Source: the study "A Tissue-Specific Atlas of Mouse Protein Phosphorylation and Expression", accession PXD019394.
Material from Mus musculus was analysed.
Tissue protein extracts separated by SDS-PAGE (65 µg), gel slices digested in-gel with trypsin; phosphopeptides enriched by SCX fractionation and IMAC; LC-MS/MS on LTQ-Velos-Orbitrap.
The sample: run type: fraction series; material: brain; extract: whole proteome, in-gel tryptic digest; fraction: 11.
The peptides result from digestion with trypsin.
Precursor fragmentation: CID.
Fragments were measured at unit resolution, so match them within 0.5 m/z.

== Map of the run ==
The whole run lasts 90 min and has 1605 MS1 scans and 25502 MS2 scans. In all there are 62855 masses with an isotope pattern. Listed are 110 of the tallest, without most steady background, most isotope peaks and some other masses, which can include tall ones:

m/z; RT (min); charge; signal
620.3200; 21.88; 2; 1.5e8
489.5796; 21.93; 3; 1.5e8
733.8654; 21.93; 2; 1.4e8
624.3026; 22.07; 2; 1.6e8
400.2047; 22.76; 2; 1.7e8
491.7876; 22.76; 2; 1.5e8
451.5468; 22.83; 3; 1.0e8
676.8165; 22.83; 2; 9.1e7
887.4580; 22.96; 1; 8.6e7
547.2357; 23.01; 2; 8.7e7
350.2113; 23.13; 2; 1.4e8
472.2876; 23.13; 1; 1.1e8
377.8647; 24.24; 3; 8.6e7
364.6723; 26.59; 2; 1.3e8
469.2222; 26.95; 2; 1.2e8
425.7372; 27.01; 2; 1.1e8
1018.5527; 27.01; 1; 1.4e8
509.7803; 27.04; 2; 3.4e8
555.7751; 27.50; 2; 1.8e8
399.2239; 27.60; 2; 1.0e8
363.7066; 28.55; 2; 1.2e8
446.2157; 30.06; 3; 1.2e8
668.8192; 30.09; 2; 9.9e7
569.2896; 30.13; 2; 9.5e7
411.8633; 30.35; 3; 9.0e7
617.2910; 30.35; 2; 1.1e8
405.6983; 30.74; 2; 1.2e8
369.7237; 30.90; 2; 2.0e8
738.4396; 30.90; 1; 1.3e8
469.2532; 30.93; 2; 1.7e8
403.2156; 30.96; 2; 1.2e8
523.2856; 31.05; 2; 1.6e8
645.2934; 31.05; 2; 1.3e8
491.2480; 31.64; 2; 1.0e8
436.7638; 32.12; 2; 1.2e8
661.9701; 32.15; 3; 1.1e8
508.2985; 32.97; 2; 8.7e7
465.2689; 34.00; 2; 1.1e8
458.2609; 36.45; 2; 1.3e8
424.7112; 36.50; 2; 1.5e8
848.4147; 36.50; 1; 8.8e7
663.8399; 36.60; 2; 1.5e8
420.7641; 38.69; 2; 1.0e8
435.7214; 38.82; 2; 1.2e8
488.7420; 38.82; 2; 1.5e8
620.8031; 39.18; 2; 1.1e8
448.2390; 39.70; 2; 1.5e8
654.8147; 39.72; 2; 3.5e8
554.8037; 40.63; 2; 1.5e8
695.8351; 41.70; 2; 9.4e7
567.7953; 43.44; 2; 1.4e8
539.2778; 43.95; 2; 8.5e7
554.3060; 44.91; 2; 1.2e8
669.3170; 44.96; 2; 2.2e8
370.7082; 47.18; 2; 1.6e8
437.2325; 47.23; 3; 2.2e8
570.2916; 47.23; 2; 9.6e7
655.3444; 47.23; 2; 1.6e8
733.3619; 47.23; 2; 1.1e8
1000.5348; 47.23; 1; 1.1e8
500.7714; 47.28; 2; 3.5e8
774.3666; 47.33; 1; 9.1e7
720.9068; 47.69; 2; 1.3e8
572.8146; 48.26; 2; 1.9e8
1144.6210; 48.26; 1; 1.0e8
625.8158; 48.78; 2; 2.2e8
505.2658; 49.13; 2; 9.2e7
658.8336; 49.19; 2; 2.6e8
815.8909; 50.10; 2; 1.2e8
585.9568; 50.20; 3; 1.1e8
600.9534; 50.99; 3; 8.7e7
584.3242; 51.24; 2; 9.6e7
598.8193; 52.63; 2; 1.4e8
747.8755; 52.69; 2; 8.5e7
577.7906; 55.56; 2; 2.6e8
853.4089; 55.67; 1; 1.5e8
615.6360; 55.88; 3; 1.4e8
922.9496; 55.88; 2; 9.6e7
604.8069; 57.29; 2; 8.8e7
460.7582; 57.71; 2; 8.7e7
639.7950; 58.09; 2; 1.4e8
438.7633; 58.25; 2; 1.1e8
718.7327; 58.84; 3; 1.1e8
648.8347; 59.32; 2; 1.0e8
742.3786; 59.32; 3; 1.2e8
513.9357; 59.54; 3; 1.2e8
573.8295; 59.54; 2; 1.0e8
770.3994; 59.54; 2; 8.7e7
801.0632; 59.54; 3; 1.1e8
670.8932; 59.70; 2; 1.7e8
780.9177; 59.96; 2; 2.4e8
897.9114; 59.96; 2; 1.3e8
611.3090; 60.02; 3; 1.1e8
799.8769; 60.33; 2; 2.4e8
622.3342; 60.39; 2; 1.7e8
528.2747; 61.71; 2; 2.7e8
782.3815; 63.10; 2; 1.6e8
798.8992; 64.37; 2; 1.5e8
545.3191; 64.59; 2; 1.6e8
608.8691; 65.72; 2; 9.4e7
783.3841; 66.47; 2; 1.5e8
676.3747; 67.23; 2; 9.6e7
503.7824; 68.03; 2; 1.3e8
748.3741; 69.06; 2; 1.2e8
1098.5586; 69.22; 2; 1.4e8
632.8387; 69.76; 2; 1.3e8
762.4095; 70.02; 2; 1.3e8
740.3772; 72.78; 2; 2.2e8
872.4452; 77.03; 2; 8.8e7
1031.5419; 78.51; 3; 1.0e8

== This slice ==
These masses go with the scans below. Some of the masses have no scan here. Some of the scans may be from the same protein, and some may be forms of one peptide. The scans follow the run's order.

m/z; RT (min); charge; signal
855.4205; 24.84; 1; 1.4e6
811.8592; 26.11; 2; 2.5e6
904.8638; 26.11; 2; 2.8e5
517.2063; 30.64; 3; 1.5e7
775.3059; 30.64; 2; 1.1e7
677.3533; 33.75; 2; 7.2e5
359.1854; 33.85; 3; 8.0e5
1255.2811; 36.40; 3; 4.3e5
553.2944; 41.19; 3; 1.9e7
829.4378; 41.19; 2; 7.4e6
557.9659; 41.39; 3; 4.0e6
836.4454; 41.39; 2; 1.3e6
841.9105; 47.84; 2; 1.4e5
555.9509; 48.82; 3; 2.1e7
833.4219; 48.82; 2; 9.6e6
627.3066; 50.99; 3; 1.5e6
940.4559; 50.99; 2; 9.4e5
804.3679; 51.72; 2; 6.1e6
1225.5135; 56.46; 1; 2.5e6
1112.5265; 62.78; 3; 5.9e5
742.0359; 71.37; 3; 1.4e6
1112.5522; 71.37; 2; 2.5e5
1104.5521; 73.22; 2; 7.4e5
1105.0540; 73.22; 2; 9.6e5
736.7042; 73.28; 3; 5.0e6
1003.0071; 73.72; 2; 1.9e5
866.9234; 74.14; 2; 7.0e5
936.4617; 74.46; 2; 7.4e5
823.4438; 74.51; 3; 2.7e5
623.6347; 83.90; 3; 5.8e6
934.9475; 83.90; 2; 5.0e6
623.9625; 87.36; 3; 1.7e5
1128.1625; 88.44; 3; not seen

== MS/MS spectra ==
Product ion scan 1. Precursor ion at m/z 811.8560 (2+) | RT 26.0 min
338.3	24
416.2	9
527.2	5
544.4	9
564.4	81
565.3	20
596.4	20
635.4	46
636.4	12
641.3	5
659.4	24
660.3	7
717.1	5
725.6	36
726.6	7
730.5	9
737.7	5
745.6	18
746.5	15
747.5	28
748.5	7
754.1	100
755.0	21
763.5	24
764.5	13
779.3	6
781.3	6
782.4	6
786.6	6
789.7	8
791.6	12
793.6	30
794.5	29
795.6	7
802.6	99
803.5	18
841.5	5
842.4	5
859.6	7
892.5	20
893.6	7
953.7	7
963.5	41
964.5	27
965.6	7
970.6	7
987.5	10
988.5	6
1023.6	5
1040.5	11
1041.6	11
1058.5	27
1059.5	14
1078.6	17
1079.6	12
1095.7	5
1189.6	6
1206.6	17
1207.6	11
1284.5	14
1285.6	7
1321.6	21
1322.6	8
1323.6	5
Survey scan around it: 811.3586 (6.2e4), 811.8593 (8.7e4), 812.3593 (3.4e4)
Candidate peptides:
1. N[Deamidated]GKDQDAEQAPEYR isolated at M+1, probability 90%
Assigned peaks:
m/z 338.3: y2 +YR
m/z 564.4: y4 +PE
m/z 635.4: y5 +A
m/z 763.5: y6 +Q
m/z 892.5: y7 +E
m/z 963.5: y8 +A
m/z 1078.6: y9 +D
m/z 1206.6: y10 +Q
m/z 1321.6: y11 +D
m/z 725.6: y12 2+ +K
m/z 754.1: y13 2+ +G
m/z 416.2: b4
m/z 544.4: b5 +Q
m/z 659.4: b6 +D
m/z 730.5: b7 +A
m/z 859.6: b8 +E
m/z 987.5: b9 +Q
m/z 1058.5: b10 +A
m/z 1284.5: b12 +PE
m/z 1189.6: y10-NH3
m/z 527.2: b5-NH3
m/z 641.3: b6-H2O
m/z 841.5: b8-H2O
m/z 970.6: b9-NH3
m/z 1040.5: b10-H2O
m/z 1041.6: b10-NH3
m/z 802.6: prec-H2O 2+
m/z 565.3: y4 isotope
m/z 636.4: y5 isotope
m/z 660.3: b6 isotope
m/z 764.5: y6 isotope
m/z 893.6: y7 isotope
m/z 964.5: y8 isotope
m/z 988.5: b9 isotope
m/z 1059.5: b10 isotope
m/z 1079.6: y9 isotope
m/z 1207.6: y10 isotope
m/z 1285.6: b12 isotope
m/z 1322.6: y11 isotope

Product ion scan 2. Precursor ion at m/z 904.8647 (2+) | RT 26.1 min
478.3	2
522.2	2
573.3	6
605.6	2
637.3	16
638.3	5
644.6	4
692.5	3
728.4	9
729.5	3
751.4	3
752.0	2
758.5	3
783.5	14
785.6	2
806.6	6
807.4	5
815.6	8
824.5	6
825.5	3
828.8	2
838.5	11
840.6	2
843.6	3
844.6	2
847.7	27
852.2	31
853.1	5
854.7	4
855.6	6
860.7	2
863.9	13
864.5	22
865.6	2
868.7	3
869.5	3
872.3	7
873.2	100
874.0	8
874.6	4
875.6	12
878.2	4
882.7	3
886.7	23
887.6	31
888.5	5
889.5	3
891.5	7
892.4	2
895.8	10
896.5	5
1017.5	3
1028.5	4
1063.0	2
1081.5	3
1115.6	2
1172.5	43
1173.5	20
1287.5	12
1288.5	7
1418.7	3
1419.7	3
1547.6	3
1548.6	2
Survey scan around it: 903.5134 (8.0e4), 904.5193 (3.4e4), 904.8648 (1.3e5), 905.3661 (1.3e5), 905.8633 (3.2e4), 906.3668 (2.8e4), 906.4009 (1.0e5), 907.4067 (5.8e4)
Candidate peptides:
1. DKM[Oxidation]MN[Deamidated]GSHYSYSESR, probability 60%
2. DKMM[Oxidation]N[Deamidated]GSHYSYSESR, probability 35%
Assigned peaks (first sequence):
m/z 478.3: y4
m/z 728.4: y6 +SY
m/z 891.5: y7 +Y
m/z 1028.5: y8 +H
m/z 1115.6: y9 +S
m/z 1172.5: y10 +G
m/z 1287.5: y11 +N[Deamidated]
m/z 783.5: y13 2+ +M[Oxidation]M
m/z 847.7: y14 2+ +K
m/z 522.2: b4
m/z 637.3: b5 +N[Deamidated]
m/z 1081.5: b9
m/z 838.5: y14-H2O 2+
m/z 895.8: prec-H2O 2+
m/z 638.3: b5 isotope
m/z 729.5: y6 isotope
m/z 892.4: y7 isotope
m/z 1173.5: y10 isotope
m/z 1288.5: y11 isotope

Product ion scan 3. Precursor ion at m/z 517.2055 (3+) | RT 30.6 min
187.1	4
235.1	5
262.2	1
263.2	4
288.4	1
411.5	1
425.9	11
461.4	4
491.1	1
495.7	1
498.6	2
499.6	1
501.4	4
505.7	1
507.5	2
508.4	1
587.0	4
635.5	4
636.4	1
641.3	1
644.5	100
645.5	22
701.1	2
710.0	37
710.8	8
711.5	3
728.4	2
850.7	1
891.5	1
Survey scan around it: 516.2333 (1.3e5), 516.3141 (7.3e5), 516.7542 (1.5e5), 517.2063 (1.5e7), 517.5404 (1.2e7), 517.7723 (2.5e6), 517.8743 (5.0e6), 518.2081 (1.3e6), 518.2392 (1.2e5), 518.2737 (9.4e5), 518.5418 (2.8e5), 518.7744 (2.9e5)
Candidate peptides:
1. MMN[Deamidated]GSHYSYSESR, probability 95%
Assigned peaks:
m/z 728.4: y6
m/z 587.0: y10 2+
m/z 644.5: y11 2+ +N[Deamidated]
m/z 710.0: y12 2+ +M
m/z 263.2: b2 +MM
m/z 461.4: y4-NH3
m/z 711.5: y6-NH3
m/z 635.5: y11-H2O 2+
m/z 701.1: y12-H2O 2+
m/z 235.1: a2

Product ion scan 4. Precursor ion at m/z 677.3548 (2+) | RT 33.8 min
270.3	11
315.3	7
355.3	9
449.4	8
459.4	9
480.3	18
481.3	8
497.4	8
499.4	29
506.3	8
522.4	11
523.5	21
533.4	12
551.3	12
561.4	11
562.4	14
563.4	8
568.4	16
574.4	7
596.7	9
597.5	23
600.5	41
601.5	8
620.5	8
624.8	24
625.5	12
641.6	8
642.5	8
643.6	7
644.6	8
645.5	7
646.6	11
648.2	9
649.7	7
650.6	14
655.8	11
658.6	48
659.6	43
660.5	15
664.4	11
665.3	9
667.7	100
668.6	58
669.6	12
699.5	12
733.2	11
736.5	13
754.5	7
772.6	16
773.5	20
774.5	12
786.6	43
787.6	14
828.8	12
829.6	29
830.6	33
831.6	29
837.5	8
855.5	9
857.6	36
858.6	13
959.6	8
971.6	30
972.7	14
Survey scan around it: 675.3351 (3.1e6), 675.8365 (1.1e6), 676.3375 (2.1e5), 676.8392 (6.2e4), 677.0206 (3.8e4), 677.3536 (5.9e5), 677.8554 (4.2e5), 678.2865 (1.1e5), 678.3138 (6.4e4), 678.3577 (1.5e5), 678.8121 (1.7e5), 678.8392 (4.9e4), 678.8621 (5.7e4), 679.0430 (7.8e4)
Candidate peptides:
1. PGDLNASVTPSPAK, probability 99%
Assigned peaks:
m/z 315.3: y3 +PAK
m/z 499.4: y5 +PS
m/z 600.5: y6 +T
m/z 699.5: y7 +V
m/z 786.6: y8 +S
m/z 857.6: y9 +A
m/z 971.6: y10 +N
m/z 270.3: b3 +PGD
m/z 497.4: b5 +LN
m/z 568.4: b6 +A
m/z 754.5: b8 +SV
m/z 855.5: b9 +T
m/z 480.3: b5-NH3
m/z 551.3: b6-NH3
m/z 736.5: b8-H2O
m/z 837.5: b9-H2O
m/z 355.3: a4
m/z 601.5: y6 isotope
m/z 787.6: y8 isotope
m/z 858.6: y9 isotope
m/z 972.7: y10 isotope

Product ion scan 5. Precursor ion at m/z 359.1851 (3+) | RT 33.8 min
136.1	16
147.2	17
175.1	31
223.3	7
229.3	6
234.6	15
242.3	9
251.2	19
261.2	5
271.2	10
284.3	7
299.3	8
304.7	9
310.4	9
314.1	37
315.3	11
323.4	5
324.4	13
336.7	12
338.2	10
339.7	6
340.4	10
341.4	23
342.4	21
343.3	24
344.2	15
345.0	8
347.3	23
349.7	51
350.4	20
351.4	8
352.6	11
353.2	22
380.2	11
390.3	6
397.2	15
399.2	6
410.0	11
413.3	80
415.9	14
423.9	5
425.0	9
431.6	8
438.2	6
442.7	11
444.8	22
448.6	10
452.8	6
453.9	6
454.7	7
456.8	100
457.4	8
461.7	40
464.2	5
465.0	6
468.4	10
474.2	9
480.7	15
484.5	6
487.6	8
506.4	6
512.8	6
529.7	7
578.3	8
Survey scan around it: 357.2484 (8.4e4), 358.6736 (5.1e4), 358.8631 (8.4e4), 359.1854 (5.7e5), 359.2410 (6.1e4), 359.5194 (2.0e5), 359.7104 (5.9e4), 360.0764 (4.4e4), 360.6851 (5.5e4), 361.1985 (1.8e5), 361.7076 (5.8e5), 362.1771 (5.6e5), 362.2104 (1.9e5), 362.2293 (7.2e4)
Candidate peptides:
1. YSVEEAIHK, probability 99%
Assigned peaks:
m/z 147.2: y1 +K
m/z 284.3: y2 +H
m/z 468.4: y4 +AI
m/z 234.6: y4 2+
m/z 413.3: y7 2+ +VEE
m/z 456.8: y8 2+ +S
m/z 251.2: b2 +YS
m/z 304.7: b5 2+ +VEE
m/z 340.4: b6 2+ +A
m/z 136.1: immonium Y

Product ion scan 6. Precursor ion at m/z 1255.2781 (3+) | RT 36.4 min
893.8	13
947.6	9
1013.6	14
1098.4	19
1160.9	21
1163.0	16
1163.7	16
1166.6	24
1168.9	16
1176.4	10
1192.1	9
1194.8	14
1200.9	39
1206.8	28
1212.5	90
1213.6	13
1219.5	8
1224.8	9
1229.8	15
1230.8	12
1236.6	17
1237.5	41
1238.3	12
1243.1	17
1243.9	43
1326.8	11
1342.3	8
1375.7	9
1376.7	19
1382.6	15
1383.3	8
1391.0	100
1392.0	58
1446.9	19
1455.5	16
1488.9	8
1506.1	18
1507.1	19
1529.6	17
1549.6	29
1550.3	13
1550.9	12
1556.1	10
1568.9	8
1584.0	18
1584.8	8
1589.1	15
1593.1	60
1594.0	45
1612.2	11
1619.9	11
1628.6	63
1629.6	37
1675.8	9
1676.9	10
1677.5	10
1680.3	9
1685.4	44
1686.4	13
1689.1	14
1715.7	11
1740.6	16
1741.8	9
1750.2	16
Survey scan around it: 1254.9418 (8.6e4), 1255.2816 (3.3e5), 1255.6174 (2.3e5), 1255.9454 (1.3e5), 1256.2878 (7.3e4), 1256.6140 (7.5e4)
Candidate peptides:
1. EHQLASSTEPASSSRPPSQ[Deamidated]PPVPRPEHC[Carbamidomethyl]EGAAAGLK, probability 30%
2. another sequence or form, probability 70%
Assigned peaks:
m/z 1013.6: y10
m/z 1391.0: y27 2+
m/z 1506.1: y29 2+ +TE
m/z 1593.1: y31 2+ +SS
m/z 1628.6: y32 2+ +A
m/z 1685.4: y33 2+ +L
m/z 1212.5: y35 3+ +HQ
m/z 1568.9: b15
m/z 1589.1: b29 2+
m/z 1689.1: b32 2+ or y16

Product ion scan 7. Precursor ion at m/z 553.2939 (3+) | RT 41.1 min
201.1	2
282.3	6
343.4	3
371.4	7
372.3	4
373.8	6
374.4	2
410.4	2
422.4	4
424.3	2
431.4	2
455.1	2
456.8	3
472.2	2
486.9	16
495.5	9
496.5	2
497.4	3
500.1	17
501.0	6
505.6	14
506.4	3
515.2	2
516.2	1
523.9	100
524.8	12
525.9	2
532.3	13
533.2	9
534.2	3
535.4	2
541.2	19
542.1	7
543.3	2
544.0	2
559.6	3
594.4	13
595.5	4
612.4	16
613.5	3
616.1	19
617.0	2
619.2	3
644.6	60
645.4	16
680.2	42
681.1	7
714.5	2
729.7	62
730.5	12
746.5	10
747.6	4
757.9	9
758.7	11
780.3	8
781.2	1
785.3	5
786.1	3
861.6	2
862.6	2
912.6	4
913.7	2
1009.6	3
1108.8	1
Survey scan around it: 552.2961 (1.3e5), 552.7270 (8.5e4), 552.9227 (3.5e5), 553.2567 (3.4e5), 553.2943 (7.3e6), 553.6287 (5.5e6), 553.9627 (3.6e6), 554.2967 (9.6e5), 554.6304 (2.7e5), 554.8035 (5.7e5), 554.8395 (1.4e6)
Candidate peptides:
1. VTVAGLAGKDPVQC[Carbamidomethyl]SR, probability 99%
Assigned peaks:
m/z 422.4: y3 +C[Carbamidomethyl]SR
m/z 746.5: y6 +PVQ
m/z 495.5: y8 2+ +KD
m/z 523.9: y9 2+ +G
m/z 559.6: y10 2+ +A
m/z 616.1: y11 2+ +L
m/z 644.6: y12 2+ +G
m/z 680.2: y13 2+ +A
m/z 729.7: y14 2+ +V
m/z 780.3: y15 2+ +T
m/z 371.4: b4
m/z 541.2: b6 +GL
m/z 612.4: b7 +A
m/z 912.6: b10 +GKD
m/z 456.8: b10 2+
m/z 1009.6: b11 +P
m/z 505.6: b11 2+
m/z 1108.8: b12 +V
m/z 619.2: b13 2+ +Q
m/z 532.3: y4-H2O
m/z 282.3: b3-H2O
m/z 410.4: b5-H2O
m/z 594.4: b7-H2O
m/z 486.9: y14 3+ or y8-NH3 2+
m/z 542.1: b6 isotope
m/z 595.5: b7-H2O isotope
m/z 613.5: b7 isotope
m/z 747.6: y6 isotope
m/z 913.7: b10 isotope

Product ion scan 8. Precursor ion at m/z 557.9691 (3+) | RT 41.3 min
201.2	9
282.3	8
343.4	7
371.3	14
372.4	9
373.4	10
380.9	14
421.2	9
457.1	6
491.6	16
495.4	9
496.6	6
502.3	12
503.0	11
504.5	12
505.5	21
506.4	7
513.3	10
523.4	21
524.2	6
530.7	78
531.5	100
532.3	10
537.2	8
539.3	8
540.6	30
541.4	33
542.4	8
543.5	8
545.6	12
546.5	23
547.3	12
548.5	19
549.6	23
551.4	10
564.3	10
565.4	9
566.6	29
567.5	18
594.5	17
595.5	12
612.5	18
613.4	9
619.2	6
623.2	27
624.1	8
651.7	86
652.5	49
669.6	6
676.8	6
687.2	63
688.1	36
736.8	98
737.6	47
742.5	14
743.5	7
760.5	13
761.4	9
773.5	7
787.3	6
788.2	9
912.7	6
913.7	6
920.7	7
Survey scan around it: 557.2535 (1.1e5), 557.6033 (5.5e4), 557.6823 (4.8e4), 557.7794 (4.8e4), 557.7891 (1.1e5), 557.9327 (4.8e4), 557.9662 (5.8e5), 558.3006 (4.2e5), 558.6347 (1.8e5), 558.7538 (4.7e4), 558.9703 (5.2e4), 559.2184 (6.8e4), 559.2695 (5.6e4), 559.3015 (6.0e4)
Compared with scan 7, the neutral mass is about 14.03 Da heavier. The peaks in common include scan 7's b4, b6, b7, b10, b10 2+, b11 2+ and b13 2+. Moved by the same mass, divided by the ion's charge: scan 7's y6 to 760.5, y8 2+ to 502.3, y9 2+ to 530.7, y10 2+ to 566.6, y11 2+ to 623.2.
Candidate peptides:
1. VTVAGLAGKDPVQC[Carbamidomethyl]SR[Methyl], probability 85%
2. another sequence or form, probability 15%
Assigned peaks:
m/z 564.3: y4
m/z 760.5: y6 +PV
m/z 380.9: y6 2+
m/z 502.3: y8 2+ +KD
m/z 530.7: y9 2+ +G
m/z 566.6: y10 2+ +A
m/z 623.2: y11 2+ +L
m/z 651.7: y12 2+ +G
m/z 687.2: y13 2+ +A
m/z 736.8: y14 2+ +V
m/z 491.6: y14 3+
m/z 787.3: y15 2+ +T
m/z 201.2: b2 +VT
m/z 371.3: b4 +VA
m/z 541.4: b6 +GL
m/z 612.5: b7 +A
m/z 669.6: b8 +G
m/z 912.7: b10 +KD
m/z 457.1: b10 2+
m/z 505.5: b11 2+ +P
m/z 619.2: b13 2+ +VQ
m/z 282.3: b3-H2O
m/z 523.4: b6-H2O
m/z 594.5: b7-H2O
m/z 343.4: a4
m/z 742.5: b15 2+ or y6-H2O
m/z 524.2: b6-H2O isotope
m/z 542.4: b6 isotope
m/z 613.4: b7 isotope

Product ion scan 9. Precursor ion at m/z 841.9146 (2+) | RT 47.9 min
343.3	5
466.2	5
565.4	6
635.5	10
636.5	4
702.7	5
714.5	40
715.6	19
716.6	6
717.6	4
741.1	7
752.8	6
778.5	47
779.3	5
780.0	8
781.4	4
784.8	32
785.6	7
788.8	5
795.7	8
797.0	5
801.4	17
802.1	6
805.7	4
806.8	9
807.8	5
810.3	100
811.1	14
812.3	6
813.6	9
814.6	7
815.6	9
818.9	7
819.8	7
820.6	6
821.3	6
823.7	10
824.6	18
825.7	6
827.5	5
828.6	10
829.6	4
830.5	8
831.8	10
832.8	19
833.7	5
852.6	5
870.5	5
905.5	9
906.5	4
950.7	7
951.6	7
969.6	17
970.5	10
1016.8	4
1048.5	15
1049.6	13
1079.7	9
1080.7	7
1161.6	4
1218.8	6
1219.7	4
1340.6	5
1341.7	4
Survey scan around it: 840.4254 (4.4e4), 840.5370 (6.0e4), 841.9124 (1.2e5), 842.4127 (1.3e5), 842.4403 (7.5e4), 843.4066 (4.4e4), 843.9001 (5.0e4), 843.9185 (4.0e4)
Candidate peptides:
1. N[Deamidated]M[Oxidation]QNVEHVPLTLDR, probability 30%
2. NM[Oxidation]QN[Deamidated]VEHVPLTLDR, probability 10%
3. NM[Oxidation]Q[Deamidated]NVEHVPLTLDR, probability 5%
4. another sequence or form, probability 55%
Assigned peaks (first sequence):
m/z 714.5: y6
m/z 813.6: y7 +V
m/z 950.7: y8 +H
m/z 1079.7: y9 +E
m/z 784.8: y13 2+
m/z 870.5: b7
m/z 969.6: b8 +V
m/z 951.6: b8-H2O
m/z 1048.5: b9-H2O
m/z 832.8: prec-H2O 2+
m/z 715.6: y6 isotope
m/z 970.5: b8 isotope
m/z 1080.7: y9 isotope

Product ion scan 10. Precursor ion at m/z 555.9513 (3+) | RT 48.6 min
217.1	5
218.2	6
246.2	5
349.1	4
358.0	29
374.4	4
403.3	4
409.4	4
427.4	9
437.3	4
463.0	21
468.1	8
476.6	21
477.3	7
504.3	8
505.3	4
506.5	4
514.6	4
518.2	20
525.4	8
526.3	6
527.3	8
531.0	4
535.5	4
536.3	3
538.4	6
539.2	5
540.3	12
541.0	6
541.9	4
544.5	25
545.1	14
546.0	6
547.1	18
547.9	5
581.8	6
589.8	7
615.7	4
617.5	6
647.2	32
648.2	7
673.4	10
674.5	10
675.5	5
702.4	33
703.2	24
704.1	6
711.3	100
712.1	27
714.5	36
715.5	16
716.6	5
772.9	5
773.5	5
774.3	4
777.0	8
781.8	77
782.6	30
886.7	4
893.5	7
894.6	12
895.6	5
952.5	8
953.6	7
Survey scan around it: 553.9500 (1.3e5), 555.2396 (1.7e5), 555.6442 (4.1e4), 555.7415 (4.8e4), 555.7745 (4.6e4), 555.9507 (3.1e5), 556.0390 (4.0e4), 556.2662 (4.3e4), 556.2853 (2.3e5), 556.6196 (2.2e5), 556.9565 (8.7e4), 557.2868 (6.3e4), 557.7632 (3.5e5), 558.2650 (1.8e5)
Candidate peptides:
1. NMQNVEHVPLTLDR, probability 99%
Assigned peaks:
m/z 403.3: y3 +LDR
m/z 504.3: y4 +T
m/z 617.5: y5 +L
m/z 714.5: y6 +P
m/z 358.0: y6 2+
m/z 540.3: y9 2+ +EHV
m/z 589.8: y10 2+ +V
m/z 647.2: y11 2+ +N
m/z 711.3: y12 2+ +Q
m/z 518.2: y13 3+ +M
m/z 246.2: b2 +NM
m/z 374.4: b3 +Q
m/z 427.4: b7 2+
m/z 952.5: b8 +V
m/z 525.4: b9 2+ +P
m/z 218.2: a2
m/z 505.3: y4 isotope
m/z 715.5: y6 isotope

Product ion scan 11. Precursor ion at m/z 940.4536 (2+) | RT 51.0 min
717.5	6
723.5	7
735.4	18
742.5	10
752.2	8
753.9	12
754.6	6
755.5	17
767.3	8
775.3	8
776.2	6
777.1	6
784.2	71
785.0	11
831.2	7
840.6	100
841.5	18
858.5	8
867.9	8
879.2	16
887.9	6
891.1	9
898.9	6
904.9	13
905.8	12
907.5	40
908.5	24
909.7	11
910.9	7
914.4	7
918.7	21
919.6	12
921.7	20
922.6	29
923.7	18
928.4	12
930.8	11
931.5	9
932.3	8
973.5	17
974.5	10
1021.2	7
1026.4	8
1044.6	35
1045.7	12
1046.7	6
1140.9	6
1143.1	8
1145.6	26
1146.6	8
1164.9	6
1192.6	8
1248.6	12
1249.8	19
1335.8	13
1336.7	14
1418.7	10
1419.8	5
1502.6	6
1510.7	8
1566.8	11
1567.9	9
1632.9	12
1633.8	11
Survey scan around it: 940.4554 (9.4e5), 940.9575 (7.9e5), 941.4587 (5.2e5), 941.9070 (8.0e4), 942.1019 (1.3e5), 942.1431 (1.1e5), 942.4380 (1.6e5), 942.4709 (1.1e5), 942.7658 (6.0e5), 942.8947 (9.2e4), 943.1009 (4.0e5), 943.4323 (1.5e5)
Candidate peptides:
1. TVIGC[Propionamide]SGFHGDC[Carbamidomethyl]LTLTK, probability 90%
Assigned peaks:
m/z 735.4: y6
m/z 907.5: y8 +GD
m/z 1044.6: y9 +H
m/z 1248.6: y11 +GF
m/z 1335.8: y12 +S
m/z 755.5: y13 2+ +C[Propionamide]
m/z 1566.8: y14 +G
m/z 784.2: y14 2+
m/z 840.6: y15 2+ +I
m/z 973.5: b9
m/z 1145.6: b11 +GD
m/z 1418.7: b13 +C[Carbamidomethyl]L
m/z 1632.9: b15 +TL
m/z 717.5: y6-H2O
m/z 908.5: y8 isotope
m/z 974.5: b9 isotope
m/z 1045.7: y9 isotope
m/z 1146.6: b11 isotope
m/z 1336.7: y12 isotope
m/z 1419.8: b13 isotope
m/z 1567.9: y14 isotope
m/z 1633.8: b15 isotope

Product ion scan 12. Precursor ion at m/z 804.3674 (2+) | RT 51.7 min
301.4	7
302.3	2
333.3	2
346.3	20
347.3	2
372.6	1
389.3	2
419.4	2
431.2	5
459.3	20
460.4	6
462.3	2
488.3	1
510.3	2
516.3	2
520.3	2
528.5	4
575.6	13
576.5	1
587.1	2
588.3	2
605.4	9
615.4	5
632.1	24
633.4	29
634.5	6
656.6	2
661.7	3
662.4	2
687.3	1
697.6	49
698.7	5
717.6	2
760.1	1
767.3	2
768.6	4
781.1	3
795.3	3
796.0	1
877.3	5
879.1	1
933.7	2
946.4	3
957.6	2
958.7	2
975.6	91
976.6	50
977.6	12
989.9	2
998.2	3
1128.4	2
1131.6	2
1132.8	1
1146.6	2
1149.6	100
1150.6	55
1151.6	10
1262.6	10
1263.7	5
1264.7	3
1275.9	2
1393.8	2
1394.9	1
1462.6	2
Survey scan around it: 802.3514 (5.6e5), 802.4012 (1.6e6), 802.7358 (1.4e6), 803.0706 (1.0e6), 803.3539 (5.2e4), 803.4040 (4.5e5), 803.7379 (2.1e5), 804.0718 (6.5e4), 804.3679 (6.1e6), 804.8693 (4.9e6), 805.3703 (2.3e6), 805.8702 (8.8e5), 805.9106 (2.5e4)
Candidate peptides:
1. DVMIC[Propionamide]PDTSLEDAK, probability 90%
Assigned peaks:
m/z 662.4: y6
m/z 975.6: y9 +PDT
m/z 1149.6: y10 +C[Propionamide]
m/z 1262.6: y11 +I
m/z 632.1: y11 2+
m/z 1393.8: y12 +M
m/z 697.6: y12 2+
m/z 346.3: b3 +DVM
m/z 459.3: b4 +I
m/z 633.4: b5 +C[Propionamide]
m/z 946.4: b8 +PDT
m/z 1146.6: b10 +SL
m/z 615.4: b5-H2O
m/z 431.2: a4
m/z 605.4: a5
m/z 575.6: y5 or y10 2+
m/z 795.3: prec-H2O 2+
m/z 460.4: b4 isotope
m/z 634.5: b5 isotope
m/z 976.6: y9 isotope
m/z 1150.6: y10 isotope
m/z 1263.7: y11 isotope
m/z 1394.9: y12 isotope

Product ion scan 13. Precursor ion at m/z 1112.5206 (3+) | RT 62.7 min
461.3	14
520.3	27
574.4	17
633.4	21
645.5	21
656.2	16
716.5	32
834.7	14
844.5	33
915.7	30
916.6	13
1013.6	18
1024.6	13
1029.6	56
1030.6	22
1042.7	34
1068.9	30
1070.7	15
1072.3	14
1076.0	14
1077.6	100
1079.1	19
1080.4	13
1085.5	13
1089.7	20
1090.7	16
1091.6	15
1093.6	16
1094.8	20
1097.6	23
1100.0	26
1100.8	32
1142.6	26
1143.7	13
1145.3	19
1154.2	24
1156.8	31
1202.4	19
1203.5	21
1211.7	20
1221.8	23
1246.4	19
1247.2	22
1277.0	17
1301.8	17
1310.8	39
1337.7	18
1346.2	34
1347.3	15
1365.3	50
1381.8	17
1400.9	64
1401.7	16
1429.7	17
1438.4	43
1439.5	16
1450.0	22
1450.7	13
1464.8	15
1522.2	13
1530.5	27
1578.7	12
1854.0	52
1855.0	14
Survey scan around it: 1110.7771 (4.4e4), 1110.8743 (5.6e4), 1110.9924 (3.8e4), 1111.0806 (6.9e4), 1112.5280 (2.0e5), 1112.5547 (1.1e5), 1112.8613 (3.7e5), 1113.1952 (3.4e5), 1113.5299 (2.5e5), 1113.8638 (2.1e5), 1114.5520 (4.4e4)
Candidate peptides:
1. IYC[Carbamidomethyl]VAC[Carbamidomethyl]QELDSDVDKDNPALNAQAALSQAR, probability 99%
Assigned peaks:
m/z 461.3: y4
m/z 574.4: y5 +L
m/z 645.5: y6 +A
m/z 716.5: y7 +A
m/z 844.5: y8 +Q
m/z 915.7: y9 +A
m/z 1029.6: y10 +N
m/z 1142.6: y11 +L
m/z 656.2: y13 2+ +PA
m/z 834.7: y16 2+ +KDN
m/z 1042.7: y20 2+
m/z 1100.0: y21 2+ +D
m/z 1156.8: y22 2+ +L
m/z 1365.3: y25 2+ +C[Carbamidomethyl]QE
m/z 1400.9: y26 2+ +A
m/z 1530.5: y28 2+ +C[Carbamidomethyl]V
m/z 1024.6: b8
m/z 1013.6: b17 2+
m/z 1097.6: b19 2+ +PA
m/z 1154.2: b20 2+ +L
m/z 1346.2: b24 2+
m/z 1381.8: b25 2+ +A
m/z 1438.4: b26 2+ +L
m/z 1301.8: b23-H2O 2+
m/z 1310.8: y13 or b23 2+
m/z 916.6: y9 isotope
m/z 1030.6: y10 isotope
m/z 1143.7: y11 isotope

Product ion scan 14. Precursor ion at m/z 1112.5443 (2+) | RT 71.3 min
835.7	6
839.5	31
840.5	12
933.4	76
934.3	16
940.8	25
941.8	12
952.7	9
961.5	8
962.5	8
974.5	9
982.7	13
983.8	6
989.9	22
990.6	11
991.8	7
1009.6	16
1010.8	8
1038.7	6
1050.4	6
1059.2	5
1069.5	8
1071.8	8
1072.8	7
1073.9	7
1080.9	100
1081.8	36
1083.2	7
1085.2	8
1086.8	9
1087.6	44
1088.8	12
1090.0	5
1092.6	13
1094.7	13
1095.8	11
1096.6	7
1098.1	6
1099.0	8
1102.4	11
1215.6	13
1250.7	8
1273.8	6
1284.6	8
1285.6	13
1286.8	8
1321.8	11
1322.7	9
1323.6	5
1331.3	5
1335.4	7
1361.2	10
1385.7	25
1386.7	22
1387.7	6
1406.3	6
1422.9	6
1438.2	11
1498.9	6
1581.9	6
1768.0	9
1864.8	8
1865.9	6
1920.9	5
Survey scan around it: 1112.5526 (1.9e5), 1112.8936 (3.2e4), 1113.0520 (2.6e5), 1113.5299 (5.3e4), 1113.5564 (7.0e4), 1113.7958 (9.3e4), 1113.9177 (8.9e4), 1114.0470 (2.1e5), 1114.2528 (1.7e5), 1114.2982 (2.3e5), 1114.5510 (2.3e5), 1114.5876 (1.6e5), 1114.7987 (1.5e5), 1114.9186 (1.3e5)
Candidate peptides:
1. VM[Oxidation]LPGQC[Carbamidomethyl]HYLGLPVADYFK, probability 90%
Assigned peaks:
m/z 839.5: y7
m/z 952.7: y8 +L
m/z 1009.6: y9 +G
m/z 1285.6: y11 +YL
m/z 1422.9: y12 +H
m/z 1864.8: y16
m/z 933.4: y16 2+
m/z 989.9: y17 2+ +L
m/z 1102.4: b9
m/z 1215.6: b10 +L
m/z 1385.7: b12 +GL
m/z 1581.9: b14 +PV
m/z 1768.0: y15 or b16
m/z 840.5: y7 isotope
m/z 1010.8: y9 isotope
m/z 1286.8: y11 isotope
m/z 1386.7: b12 isotope
m/z 1865.9: y16 isotope

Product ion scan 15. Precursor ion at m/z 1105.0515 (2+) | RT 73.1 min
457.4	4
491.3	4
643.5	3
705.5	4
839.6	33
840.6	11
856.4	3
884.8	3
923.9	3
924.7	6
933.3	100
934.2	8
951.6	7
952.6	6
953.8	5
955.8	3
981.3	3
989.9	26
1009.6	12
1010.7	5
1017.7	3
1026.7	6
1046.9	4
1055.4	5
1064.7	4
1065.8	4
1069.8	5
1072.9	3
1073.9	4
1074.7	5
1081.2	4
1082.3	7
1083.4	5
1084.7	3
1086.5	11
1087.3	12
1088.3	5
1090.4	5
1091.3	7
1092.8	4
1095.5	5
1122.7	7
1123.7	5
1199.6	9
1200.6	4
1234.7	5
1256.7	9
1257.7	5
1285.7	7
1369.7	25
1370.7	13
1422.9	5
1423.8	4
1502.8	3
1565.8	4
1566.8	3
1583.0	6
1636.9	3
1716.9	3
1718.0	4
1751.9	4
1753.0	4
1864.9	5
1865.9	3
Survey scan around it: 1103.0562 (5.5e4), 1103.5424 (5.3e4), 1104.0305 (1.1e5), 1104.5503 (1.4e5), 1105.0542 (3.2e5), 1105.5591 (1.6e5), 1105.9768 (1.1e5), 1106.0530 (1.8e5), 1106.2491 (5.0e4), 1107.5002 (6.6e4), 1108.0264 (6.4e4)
Candidate peptides:
1. VMLPGQC[Carbamidomethyl]HYLGLPVADYFK isolated at M+1, probability 85%
2. VMLPGQ[Deamidated]C[Carbamidomethyl]HYLGLPVADYFK, probability 15%
Assigned peaks (first sequence):
m/z 457.4: y3 +YFK
m/z 839.6: y7
m/z 952.6: y8 +L
m/z 1009.6: y9 +G
m/z 1122.7: y10 +L
m/z 1422.9: y12 +HY
m/z 1583.0: y13 +C[Carbamidomethyl]
m/z 1864.9: y16 +PGQ
m/z 933.3: y16 2+
m/z 989.9: y17 2+ +L
m/z 1086.5: b9
m/z 1199.6: b10 +L
m/z 1256.7: b11 +G
m/z 1369.7: b12 +L
m/z 1636.9: b15 +PVA
m/z 1751.9: b16 +D
m/z 840.6: y7 isotope
m/z 1010.7: y9 isotope
m/z 1123.7: y10 isotope
m/z 1200.6: b10 isotope
m/z 1257.7: b11 isotope
m/z 1370.7: b12 isotope
m/z 1423.8: y12 isotope
m/z 1753.0: b16 isotope
m/z 1865.9: y16 isotope

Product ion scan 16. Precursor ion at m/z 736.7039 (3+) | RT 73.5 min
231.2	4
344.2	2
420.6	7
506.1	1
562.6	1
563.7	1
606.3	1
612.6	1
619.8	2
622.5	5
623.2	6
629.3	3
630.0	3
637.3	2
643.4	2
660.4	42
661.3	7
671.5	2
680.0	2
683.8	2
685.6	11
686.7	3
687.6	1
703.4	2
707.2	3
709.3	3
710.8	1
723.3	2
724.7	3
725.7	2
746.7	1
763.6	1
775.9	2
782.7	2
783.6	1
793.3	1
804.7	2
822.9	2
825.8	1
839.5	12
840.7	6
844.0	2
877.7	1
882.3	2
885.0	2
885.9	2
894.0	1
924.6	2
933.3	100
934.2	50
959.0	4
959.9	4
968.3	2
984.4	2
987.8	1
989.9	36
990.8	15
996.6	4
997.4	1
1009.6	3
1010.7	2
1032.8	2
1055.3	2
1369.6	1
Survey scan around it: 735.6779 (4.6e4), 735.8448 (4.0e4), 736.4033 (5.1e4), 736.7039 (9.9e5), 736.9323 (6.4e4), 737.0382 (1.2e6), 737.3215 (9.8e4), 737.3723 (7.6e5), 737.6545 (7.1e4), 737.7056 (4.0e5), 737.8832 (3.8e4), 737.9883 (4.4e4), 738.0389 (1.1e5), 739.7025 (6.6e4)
Relative to scan 14, this peptide measures about 15.98 Da lighter. Shared peaks include scan 14's y7, y9, y16 2+ and y17 2+.
Candidate peptides:
1. VMLPGQC[Carbamidomethyl]HYLGLPVADYFK, probability 90%
Assigned peaks:
m/z 839.5: y7
m/z 1009.6: y9 +GL
m/z 933.3: y16 2+
m/z 622.5: y16 3+
m/z 989.9: y17 2+ +L
m/z 660.4: y17 3+
m/z 1055.3: y18 2+ +M
m/z 231.2: b2 +VM
m/z 344.2: b3 +L
m/z 629.3: b11 2+
m/z 685.6: b12 2+ +L
m/z 840.7: y7 isotope
m/z 1010.7: y9 isotope

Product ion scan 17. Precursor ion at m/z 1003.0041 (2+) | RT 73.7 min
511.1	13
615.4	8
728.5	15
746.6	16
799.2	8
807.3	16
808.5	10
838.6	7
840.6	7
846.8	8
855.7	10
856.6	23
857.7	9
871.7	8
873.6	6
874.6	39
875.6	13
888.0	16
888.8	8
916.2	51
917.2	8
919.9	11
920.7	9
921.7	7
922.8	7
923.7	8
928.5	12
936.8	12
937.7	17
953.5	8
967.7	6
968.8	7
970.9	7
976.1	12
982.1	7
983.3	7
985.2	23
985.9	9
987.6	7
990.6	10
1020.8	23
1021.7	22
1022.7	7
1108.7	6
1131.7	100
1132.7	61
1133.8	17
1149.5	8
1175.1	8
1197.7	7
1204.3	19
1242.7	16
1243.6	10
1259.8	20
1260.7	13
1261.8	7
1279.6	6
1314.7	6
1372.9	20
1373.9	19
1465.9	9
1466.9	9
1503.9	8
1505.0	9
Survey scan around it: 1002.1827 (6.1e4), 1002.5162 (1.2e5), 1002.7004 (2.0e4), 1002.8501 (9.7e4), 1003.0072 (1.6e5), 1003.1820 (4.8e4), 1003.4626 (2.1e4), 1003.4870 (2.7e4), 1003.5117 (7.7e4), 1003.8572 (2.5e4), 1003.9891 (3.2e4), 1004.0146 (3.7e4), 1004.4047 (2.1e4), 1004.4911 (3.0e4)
Candidate peptides:
1. AGGSASAMLQPLLDN[Deamidated]QVGFK, probability 60%
2. AGGSASAMLQPLLDNQ[Deamidated]VGFK, probability 25%
3. another sequence or form, probability 15%
Assigned peaks (first sequence):
m/z 1131.7: y10
m/z 1259.8: y11 +Q
m/z 1372.9: y12 +L
m/z 1503.9: y13 +M
m/z 967.7: y19 2+
m/z 746.6: b9
m/z 874.6: b10 +Q
m/z 1197.7: b13 +PLL
m/z 1242.7: y11-NH3
m/z 615.4: b8-H2O
m/z 728.5: b9-H2O
m/z 856.6: b10-H2O
m/z 953.5: b11-H2O
m/z 857.7: b10-H2O isotope
m/z 875.6: b10 isotope
m/z 1132.7: y10 isotope
m/z 1243.6: y11-NH3 isotope
m/z 1260.7: y11 isotope
m/z 1373.9: y12 isotope
m/z 1505.0: y13 isotope

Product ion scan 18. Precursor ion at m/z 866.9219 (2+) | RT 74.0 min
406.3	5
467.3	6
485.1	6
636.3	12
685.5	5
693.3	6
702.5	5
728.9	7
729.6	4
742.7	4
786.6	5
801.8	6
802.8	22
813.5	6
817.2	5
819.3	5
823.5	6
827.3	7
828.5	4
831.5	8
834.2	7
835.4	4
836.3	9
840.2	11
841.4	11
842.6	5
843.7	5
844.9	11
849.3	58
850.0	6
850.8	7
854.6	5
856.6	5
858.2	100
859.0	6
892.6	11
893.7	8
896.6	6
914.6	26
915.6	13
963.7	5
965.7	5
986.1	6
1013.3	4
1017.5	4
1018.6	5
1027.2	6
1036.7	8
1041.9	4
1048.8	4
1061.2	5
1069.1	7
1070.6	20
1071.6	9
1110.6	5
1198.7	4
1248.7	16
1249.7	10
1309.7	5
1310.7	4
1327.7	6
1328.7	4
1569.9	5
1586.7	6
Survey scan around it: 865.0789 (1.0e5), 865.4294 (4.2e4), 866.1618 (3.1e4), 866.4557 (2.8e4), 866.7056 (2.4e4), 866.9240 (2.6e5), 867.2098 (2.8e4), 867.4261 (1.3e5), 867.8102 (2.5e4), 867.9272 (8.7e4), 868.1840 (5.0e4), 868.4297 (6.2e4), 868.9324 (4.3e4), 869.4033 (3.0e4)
Candidate peptides:
1. EFADSLGVPFLETSAK with a sodium ion in place of a proton (+21.982 Da) (unlocalised), probability 90%
Assigned peaks:
m/z 406.3: y4
m/z 892.6: y8
m/z 1048.8: y10 +GV
m/z 1248.7: y12 +SL
m/z 802.8: y15 2+ +FAD[Cation:Na]
m/z 485.1: b4
m/z 685.5: b6 +SL
m/z 1198.7: b11
m/z 1327.7: b12 +E
m/z 1586.7: b15 +TSA
m/z 467.3: b4-H2O
m/z 823.5: b8-H2O
m/z 1309.7: b12-H2O
m/z 813.5: a8
m/z 858.2: prec-H2O 2+
m/z 893.7: y8 isotope
m/z 1249.7: y12 isotope
m/z 1310.7: b12-H2O isotope
m/z 1328.7: b12 isotope

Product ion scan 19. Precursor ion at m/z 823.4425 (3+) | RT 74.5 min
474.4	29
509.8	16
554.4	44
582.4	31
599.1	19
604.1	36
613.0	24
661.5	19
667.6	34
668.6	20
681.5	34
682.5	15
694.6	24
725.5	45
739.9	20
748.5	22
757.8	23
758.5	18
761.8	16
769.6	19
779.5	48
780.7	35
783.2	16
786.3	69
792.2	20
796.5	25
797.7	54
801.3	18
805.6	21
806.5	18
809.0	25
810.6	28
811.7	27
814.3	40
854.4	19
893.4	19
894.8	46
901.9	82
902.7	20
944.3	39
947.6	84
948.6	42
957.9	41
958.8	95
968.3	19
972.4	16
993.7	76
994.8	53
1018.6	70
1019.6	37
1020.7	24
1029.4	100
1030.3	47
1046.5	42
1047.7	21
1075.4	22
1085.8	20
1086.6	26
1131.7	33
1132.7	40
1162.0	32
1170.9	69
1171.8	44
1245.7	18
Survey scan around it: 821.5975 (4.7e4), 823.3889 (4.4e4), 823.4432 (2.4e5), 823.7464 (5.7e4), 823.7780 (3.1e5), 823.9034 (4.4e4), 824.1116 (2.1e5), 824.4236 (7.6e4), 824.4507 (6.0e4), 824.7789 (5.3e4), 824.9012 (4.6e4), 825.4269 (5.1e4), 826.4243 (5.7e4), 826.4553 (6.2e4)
Candidate peptides:
1. KGLIAAIC[Carbamidomethyl]AGPTALLAHEVGFGC[Propionamide]K, probability 70%
2. another sequence or form, probability 30%
Assigned peaks:
m/z 582.4: y5
m/z 681.5: y6 +V
m/z 947.6: y8 +HE
m/z 474.4: y8 2+
m/z 1018.6: y9 +A
m/z 509.8: y9 2+
m/z 1131.7: y10 +L
m/z 757.8: y14 2+
m/z 786.3: y15 2+ +G
m/z 901.9: y17 2+ +C[Carbamidomethyl]A
m/z 957.9: y18 2+ +I
m/z 993.7: y19 2+ +A
m/z 1029.4: y20 2+ +A
m/z 1085.8: y21 2+ +I
m/z 1170.9: y23 2+ +GL
m/z 554.4: b6
m/z 667.6: b7 +I
m/z 613.0: b13 2+
m/z 894.8: b18 2+
m/z 944.3: b19 2+ +V
m/z 1046.5: b21 2+ +GF
m/z 1162.0: b23 2+ +GC[Propionamide]
m/z 761.8: b16 2+ or y22 3+
m/z 810.6: y7 or b8-NH3
m/z 682.5: y6 isotope
m/z 948.6: y8 isotope
m/z 1019.6: y9 isotope

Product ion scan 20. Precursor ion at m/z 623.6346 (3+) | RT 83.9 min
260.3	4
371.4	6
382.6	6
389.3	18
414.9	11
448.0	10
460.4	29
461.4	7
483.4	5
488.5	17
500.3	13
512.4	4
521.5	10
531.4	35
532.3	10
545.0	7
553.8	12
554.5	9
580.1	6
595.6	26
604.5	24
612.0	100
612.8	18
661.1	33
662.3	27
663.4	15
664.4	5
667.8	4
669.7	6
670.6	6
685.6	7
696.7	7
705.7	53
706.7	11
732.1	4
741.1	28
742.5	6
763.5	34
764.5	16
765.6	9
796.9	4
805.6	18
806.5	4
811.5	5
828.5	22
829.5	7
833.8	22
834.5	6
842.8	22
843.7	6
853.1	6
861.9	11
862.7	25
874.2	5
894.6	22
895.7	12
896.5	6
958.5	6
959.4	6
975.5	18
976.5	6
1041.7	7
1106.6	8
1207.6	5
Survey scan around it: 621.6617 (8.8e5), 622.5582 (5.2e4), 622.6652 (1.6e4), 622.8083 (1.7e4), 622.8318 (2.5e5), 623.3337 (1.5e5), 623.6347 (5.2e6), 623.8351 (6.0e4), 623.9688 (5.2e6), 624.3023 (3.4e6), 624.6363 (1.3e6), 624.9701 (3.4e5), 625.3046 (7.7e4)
Candidate peptides:
1. NATNVEQAFMTMAAEIK, probability 99%
Assigned peaks:
m/z 260.3: y2 +IK
m/z 389.3: y3 +E
m/z 460.4: y4 +A
m/z 531.4: y5 +A
m/z 763.5: y7 +TM
m/z 894.6: y8 +M
m/z 448.0: y8 2+
m/z 1041.7: y9 +F
m/z 521.5: y9 2+
m/z 685.6: y12 2+ +EQA
m/z 842.8: y15 2+ +TNV
m/z 500.3: b5
m/z 828.5: b8 +EQA
m/z 414.9: b8 2+
m/z 975.5: b9 +F
m/z 488.5: b9 2+
m/z 1106.6: b10 +M
m/z 553.8: b10 2+
m/z 1207.6: b11 +T
m/z 604.5: b11 2+
m/z 705.7: b13 2+ +MA
m/z 741.1: b14 2+ +A
m/z 805.6: b15 2+ +E
m/z 861.9: b16 2+ +I
m/z 371.4: y3-H2O
m/z 512.4: y9-H2O 2+
m/z 612.0: y11-H2O 2+
m/z 483.4: b5-NH3
m/z 958.5: b9-NH3
m/z 545.0: b10-H2O 2+
m/z 595.6: b11-H2O 2+
m/z 661.1: b12-H2O 2+
m/z 853.1: b16-H2O 2+
m/z 461.4: y4 isotope
m/z 532.3: y5 isotope
m/z 764.5: y7 isotope
m/z 829.5: b8 isotope
m/z 895.7: y8 isotope
m/z 976.5: b9 isotope

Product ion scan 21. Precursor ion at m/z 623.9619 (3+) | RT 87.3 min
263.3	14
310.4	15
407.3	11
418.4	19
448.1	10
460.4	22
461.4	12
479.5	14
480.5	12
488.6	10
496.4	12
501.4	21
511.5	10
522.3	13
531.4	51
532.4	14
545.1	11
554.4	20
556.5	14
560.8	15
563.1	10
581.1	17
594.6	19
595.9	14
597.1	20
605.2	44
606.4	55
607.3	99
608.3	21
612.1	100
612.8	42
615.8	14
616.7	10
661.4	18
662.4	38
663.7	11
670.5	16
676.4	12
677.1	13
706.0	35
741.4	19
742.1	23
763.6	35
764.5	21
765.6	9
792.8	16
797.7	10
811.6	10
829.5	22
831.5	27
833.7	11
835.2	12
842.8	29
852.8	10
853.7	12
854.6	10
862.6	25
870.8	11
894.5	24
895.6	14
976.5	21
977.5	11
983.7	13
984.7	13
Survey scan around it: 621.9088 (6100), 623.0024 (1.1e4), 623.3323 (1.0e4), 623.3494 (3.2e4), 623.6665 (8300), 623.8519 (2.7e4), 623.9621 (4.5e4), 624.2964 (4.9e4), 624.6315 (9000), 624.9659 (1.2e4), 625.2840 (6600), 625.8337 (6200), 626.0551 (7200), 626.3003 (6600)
Relative to scan 20, this peptide measures about 0.98 Da heavier. Recurring here: that scan's b13 2+, y4, y5, y7, y8 and y8 2+.
Candidate peptides:
1. NATN[Deamidated]VEQAFMTMAAEIK, probability 50%
2. N[Deamidated]ATNVEQAFMTMAAEIK, probability 35%
3. NATNVEQ[Deamidated]AFMTMAAEIK, probability 10%
Assigned peaks (first sequence):
m/z 460.4: y4
m/z 531.4: y5 +A
m/z 662.4: y6 +M
m/z 763.6: y7 +T
m/z 894.5: y8 +M
m/z 448.1: y8 2+
m/z 501.4: b5
m/z 829.5: b8 +EQA
m/z 976.5: b9 +F
m/z 554.4: b10 2+ +M
m/z 605.2: b11 2+ +T
m/z 670.5: b12 2+ +M
m/z 706.0: b13 2+ +A
m/z 862.6: b16 2+ +AEI
m/z 741.4: b14 2+ or b7-NH3
m/z 532.4: y5 isotope
m/z 764.5: y7 isotope
m/z 895.6: y8 isotope
m/z 977.5: b9 isotope

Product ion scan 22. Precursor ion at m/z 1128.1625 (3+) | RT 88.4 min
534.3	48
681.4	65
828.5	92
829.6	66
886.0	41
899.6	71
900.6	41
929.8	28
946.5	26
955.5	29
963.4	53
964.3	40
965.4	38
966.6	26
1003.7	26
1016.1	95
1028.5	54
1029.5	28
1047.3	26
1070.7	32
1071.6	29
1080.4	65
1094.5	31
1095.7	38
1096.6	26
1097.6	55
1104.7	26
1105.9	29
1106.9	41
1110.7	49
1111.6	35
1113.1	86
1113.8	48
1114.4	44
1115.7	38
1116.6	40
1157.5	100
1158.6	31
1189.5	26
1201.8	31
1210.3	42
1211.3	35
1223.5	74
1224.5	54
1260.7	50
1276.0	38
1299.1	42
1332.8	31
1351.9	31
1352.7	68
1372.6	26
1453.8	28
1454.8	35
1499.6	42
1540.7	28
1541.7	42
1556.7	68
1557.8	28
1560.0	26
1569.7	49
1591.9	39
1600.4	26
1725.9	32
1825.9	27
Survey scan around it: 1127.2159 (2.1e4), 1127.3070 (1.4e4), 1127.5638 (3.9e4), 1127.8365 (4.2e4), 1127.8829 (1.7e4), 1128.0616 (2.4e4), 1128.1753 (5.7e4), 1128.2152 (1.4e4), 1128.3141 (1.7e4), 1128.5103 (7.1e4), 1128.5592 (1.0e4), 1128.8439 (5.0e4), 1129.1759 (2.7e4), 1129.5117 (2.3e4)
Candidate peptides:
1. FAQENELMFLETSALTGEN[Deamidated]VEEAFM[Oxidation]QC[Carbamidomethyl]AR, probability 45%
2. another sequence or form, probability 55%
Assigned peaks:
m/z 534.3: y4
m/z 681.4: y5 +M[Oxidation]
m/z 828.5: y6 +F
m/z 899.6: y7 +A
m/z 1028.5: y8 +E
m/z 1157.5: y9 +E
m/z 1016.1: y18 2+
m/z 1080.4: y19 2+ +E
m/z 1276.0: y22 2+ +MFL
m/z 1332.8: y23 2+ +L
m/z 963.4: b8
m/z 1110.7: b9 +F
m/z 1223.5: b10 +L
m/z 1352.7: b11 +E
m/z 1453.8: b12 +T
m/z 1825.9: b16
m/z 1113.8: b20 2+
m/z 1351.9: b24 2+
m/z 1569.7: b27 2+ +M[Oxidation]QC[Carbamidomethyl]
m/z 946.5: b8-NH3
m/z 1104.7: b20-H2O 2+
m/z 1540.7: b13 or y13-NH3
m/z 900.6: y7 isotope
m/z 964.3: b8 isotope
m/z 1029.5: y8 isotope
m/z 1111.6: b9 isotope
m/z 1158.6: y9 isotope
m/z 1224.5: b10 isotope

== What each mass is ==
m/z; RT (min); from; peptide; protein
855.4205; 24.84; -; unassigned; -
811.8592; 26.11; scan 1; N[Deamidated]GKDQDAEQAPEYR isolated at M+1; Mog
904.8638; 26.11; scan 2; DKM[Oxidation]MN[Deamidated]GSHYSYSESR (site uncertain); Park7
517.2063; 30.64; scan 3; MMN[Deamidated]GSHYSYSESR; Park7
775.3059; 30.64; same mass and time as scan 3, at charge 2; MMN[Deamidated]GSHYSYSESR; Park7
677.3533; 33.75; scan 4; PGDLNASVTPSPAK; Borcs5
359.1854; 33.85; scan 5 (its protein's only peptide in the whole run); YSVEEAIHK; Snx10 (rests on one peptide)
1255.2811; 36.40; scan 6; EHQLASSTEPASSSRPPSQ[Deamidated]PPVPRPEHC[Carbamidomethyl]EGAAAGLK (only a guess); Znrd2, if the peptide is right
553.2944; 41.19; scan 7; VTVAGLAGKDPVQC[Carbamidomethyl]SR; Park7
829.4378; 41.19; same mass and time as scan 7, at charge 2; VTVAGLAGKDPVQC[Carbamidomethyl]SR; Park7
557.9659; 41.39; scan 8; VTVAGLAGKDPVQC[Carbamidomethyl]SR[Methyl]; Park7
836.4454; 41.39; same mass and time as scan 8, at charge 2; VTVAGLAGKDPVQC[Carbamidomethyl]SR[Methyl]; Park7
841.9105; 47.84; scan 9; N[Deamidated]M[Oxidation]QNVEHVPLTLDR (only a guess); Psmb1, if the peptide is right
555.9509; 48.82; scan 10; NMQNVEHVPLTLDR; Psmb1
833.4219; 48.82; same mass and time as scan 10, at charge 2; NMQNVEHVPLTLDR; Psmb1
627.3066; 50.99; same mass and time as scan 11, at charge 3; TVIGC[Propionamide]SGFHGDC[Carbamidomethyl]LTLTK; Psmb1
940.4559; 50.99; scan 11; TVIGC[Propionamide]SGFHGDC[Carbamidomethyl]LTLTK; Psmb1
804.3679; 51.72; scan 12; DVMIC[Propionamide]PDTSLEDAK; Park7
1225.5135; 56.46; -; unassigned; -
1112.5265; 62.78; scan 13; IYC[Carbamidomethyl]VAC[Carbamidomethyl]QELDSDVDKDNPALNAQAALSQAR; Znrd2
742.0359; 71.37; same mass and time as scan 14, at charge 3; VM[Oxidation]LPGQC[Carbamidomethyl]HYLGLPVADYFK; Eri3
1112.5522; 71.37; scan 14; VM[Oxidation]LPGQC[Carbamidomethyl]HYLGLPVADYFK; Eri3
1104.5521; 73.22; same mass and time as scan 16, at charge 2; VMLPGQC[Carbamidomethyl]HYLGLPVADYFK; Eri3
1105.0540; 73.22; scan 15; VMLPGQC[Carbamidomethyl]HYLGLPVADYFK isolated at M+1; Eri3
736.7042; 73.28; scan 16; VMLPGQC[Carbamidomethyl]HYLGLPVADYFK; Eri3
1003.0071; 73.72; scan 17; AGGSASAMLQPLLDN[Deamidated]QVGFK (site uncertain); Psmb1
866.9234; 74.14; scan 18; EFADSLGVPFLETSAK + a sodium ion in place of a proton (+21.982 Da) (site open); Rab1b
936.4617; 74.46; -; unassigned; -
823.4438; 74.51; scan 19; KGLIAAIC[Carbamidomethyl]AGPTALLAHEVGFGC[Propionamide]K (uncertain); Park7, if the peptide is right
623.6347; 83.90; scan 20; NATNVEQAFMTMAAEIK; Rab1b
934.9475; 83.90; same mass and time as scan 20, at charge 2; NATNVEQAFMTMAAEIK; Rab1b
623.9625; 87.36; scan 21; NATN[Deamidated]VEQAFMTMAAEIK (site uncertain); Rab1b
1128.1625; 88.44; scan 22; FAQENELMFLETSALTGEN[Deamidated]VEEAFM[Oxidation]QC[Carbamidomethyl]AR (only a guess); Rab4a, if the peptide is right

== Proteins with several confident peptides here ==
- Scans 2, 3, 7, 8 and 12: 4 peptides of Parkinson disease protein 7 homolog (Park7, Q99LX0). These scans cover residues 33-62 and 131-145 of its 189 residues. Scan 19 may belong here too.
- Scans 10, 11 and 17: 3 peptides of Proteasome subunit beta type-1 (Psmb1, O09061). These scans cover residues 77-93 and 164-197 of its 240 residues. Scan 9 may belong here too.
- Scans 18, 20 and 21: 2 peptides of Ras-related protein Rab-1B (Rab1b, Q9D1G1). These scans cover residues 138-170 of its 201 residues.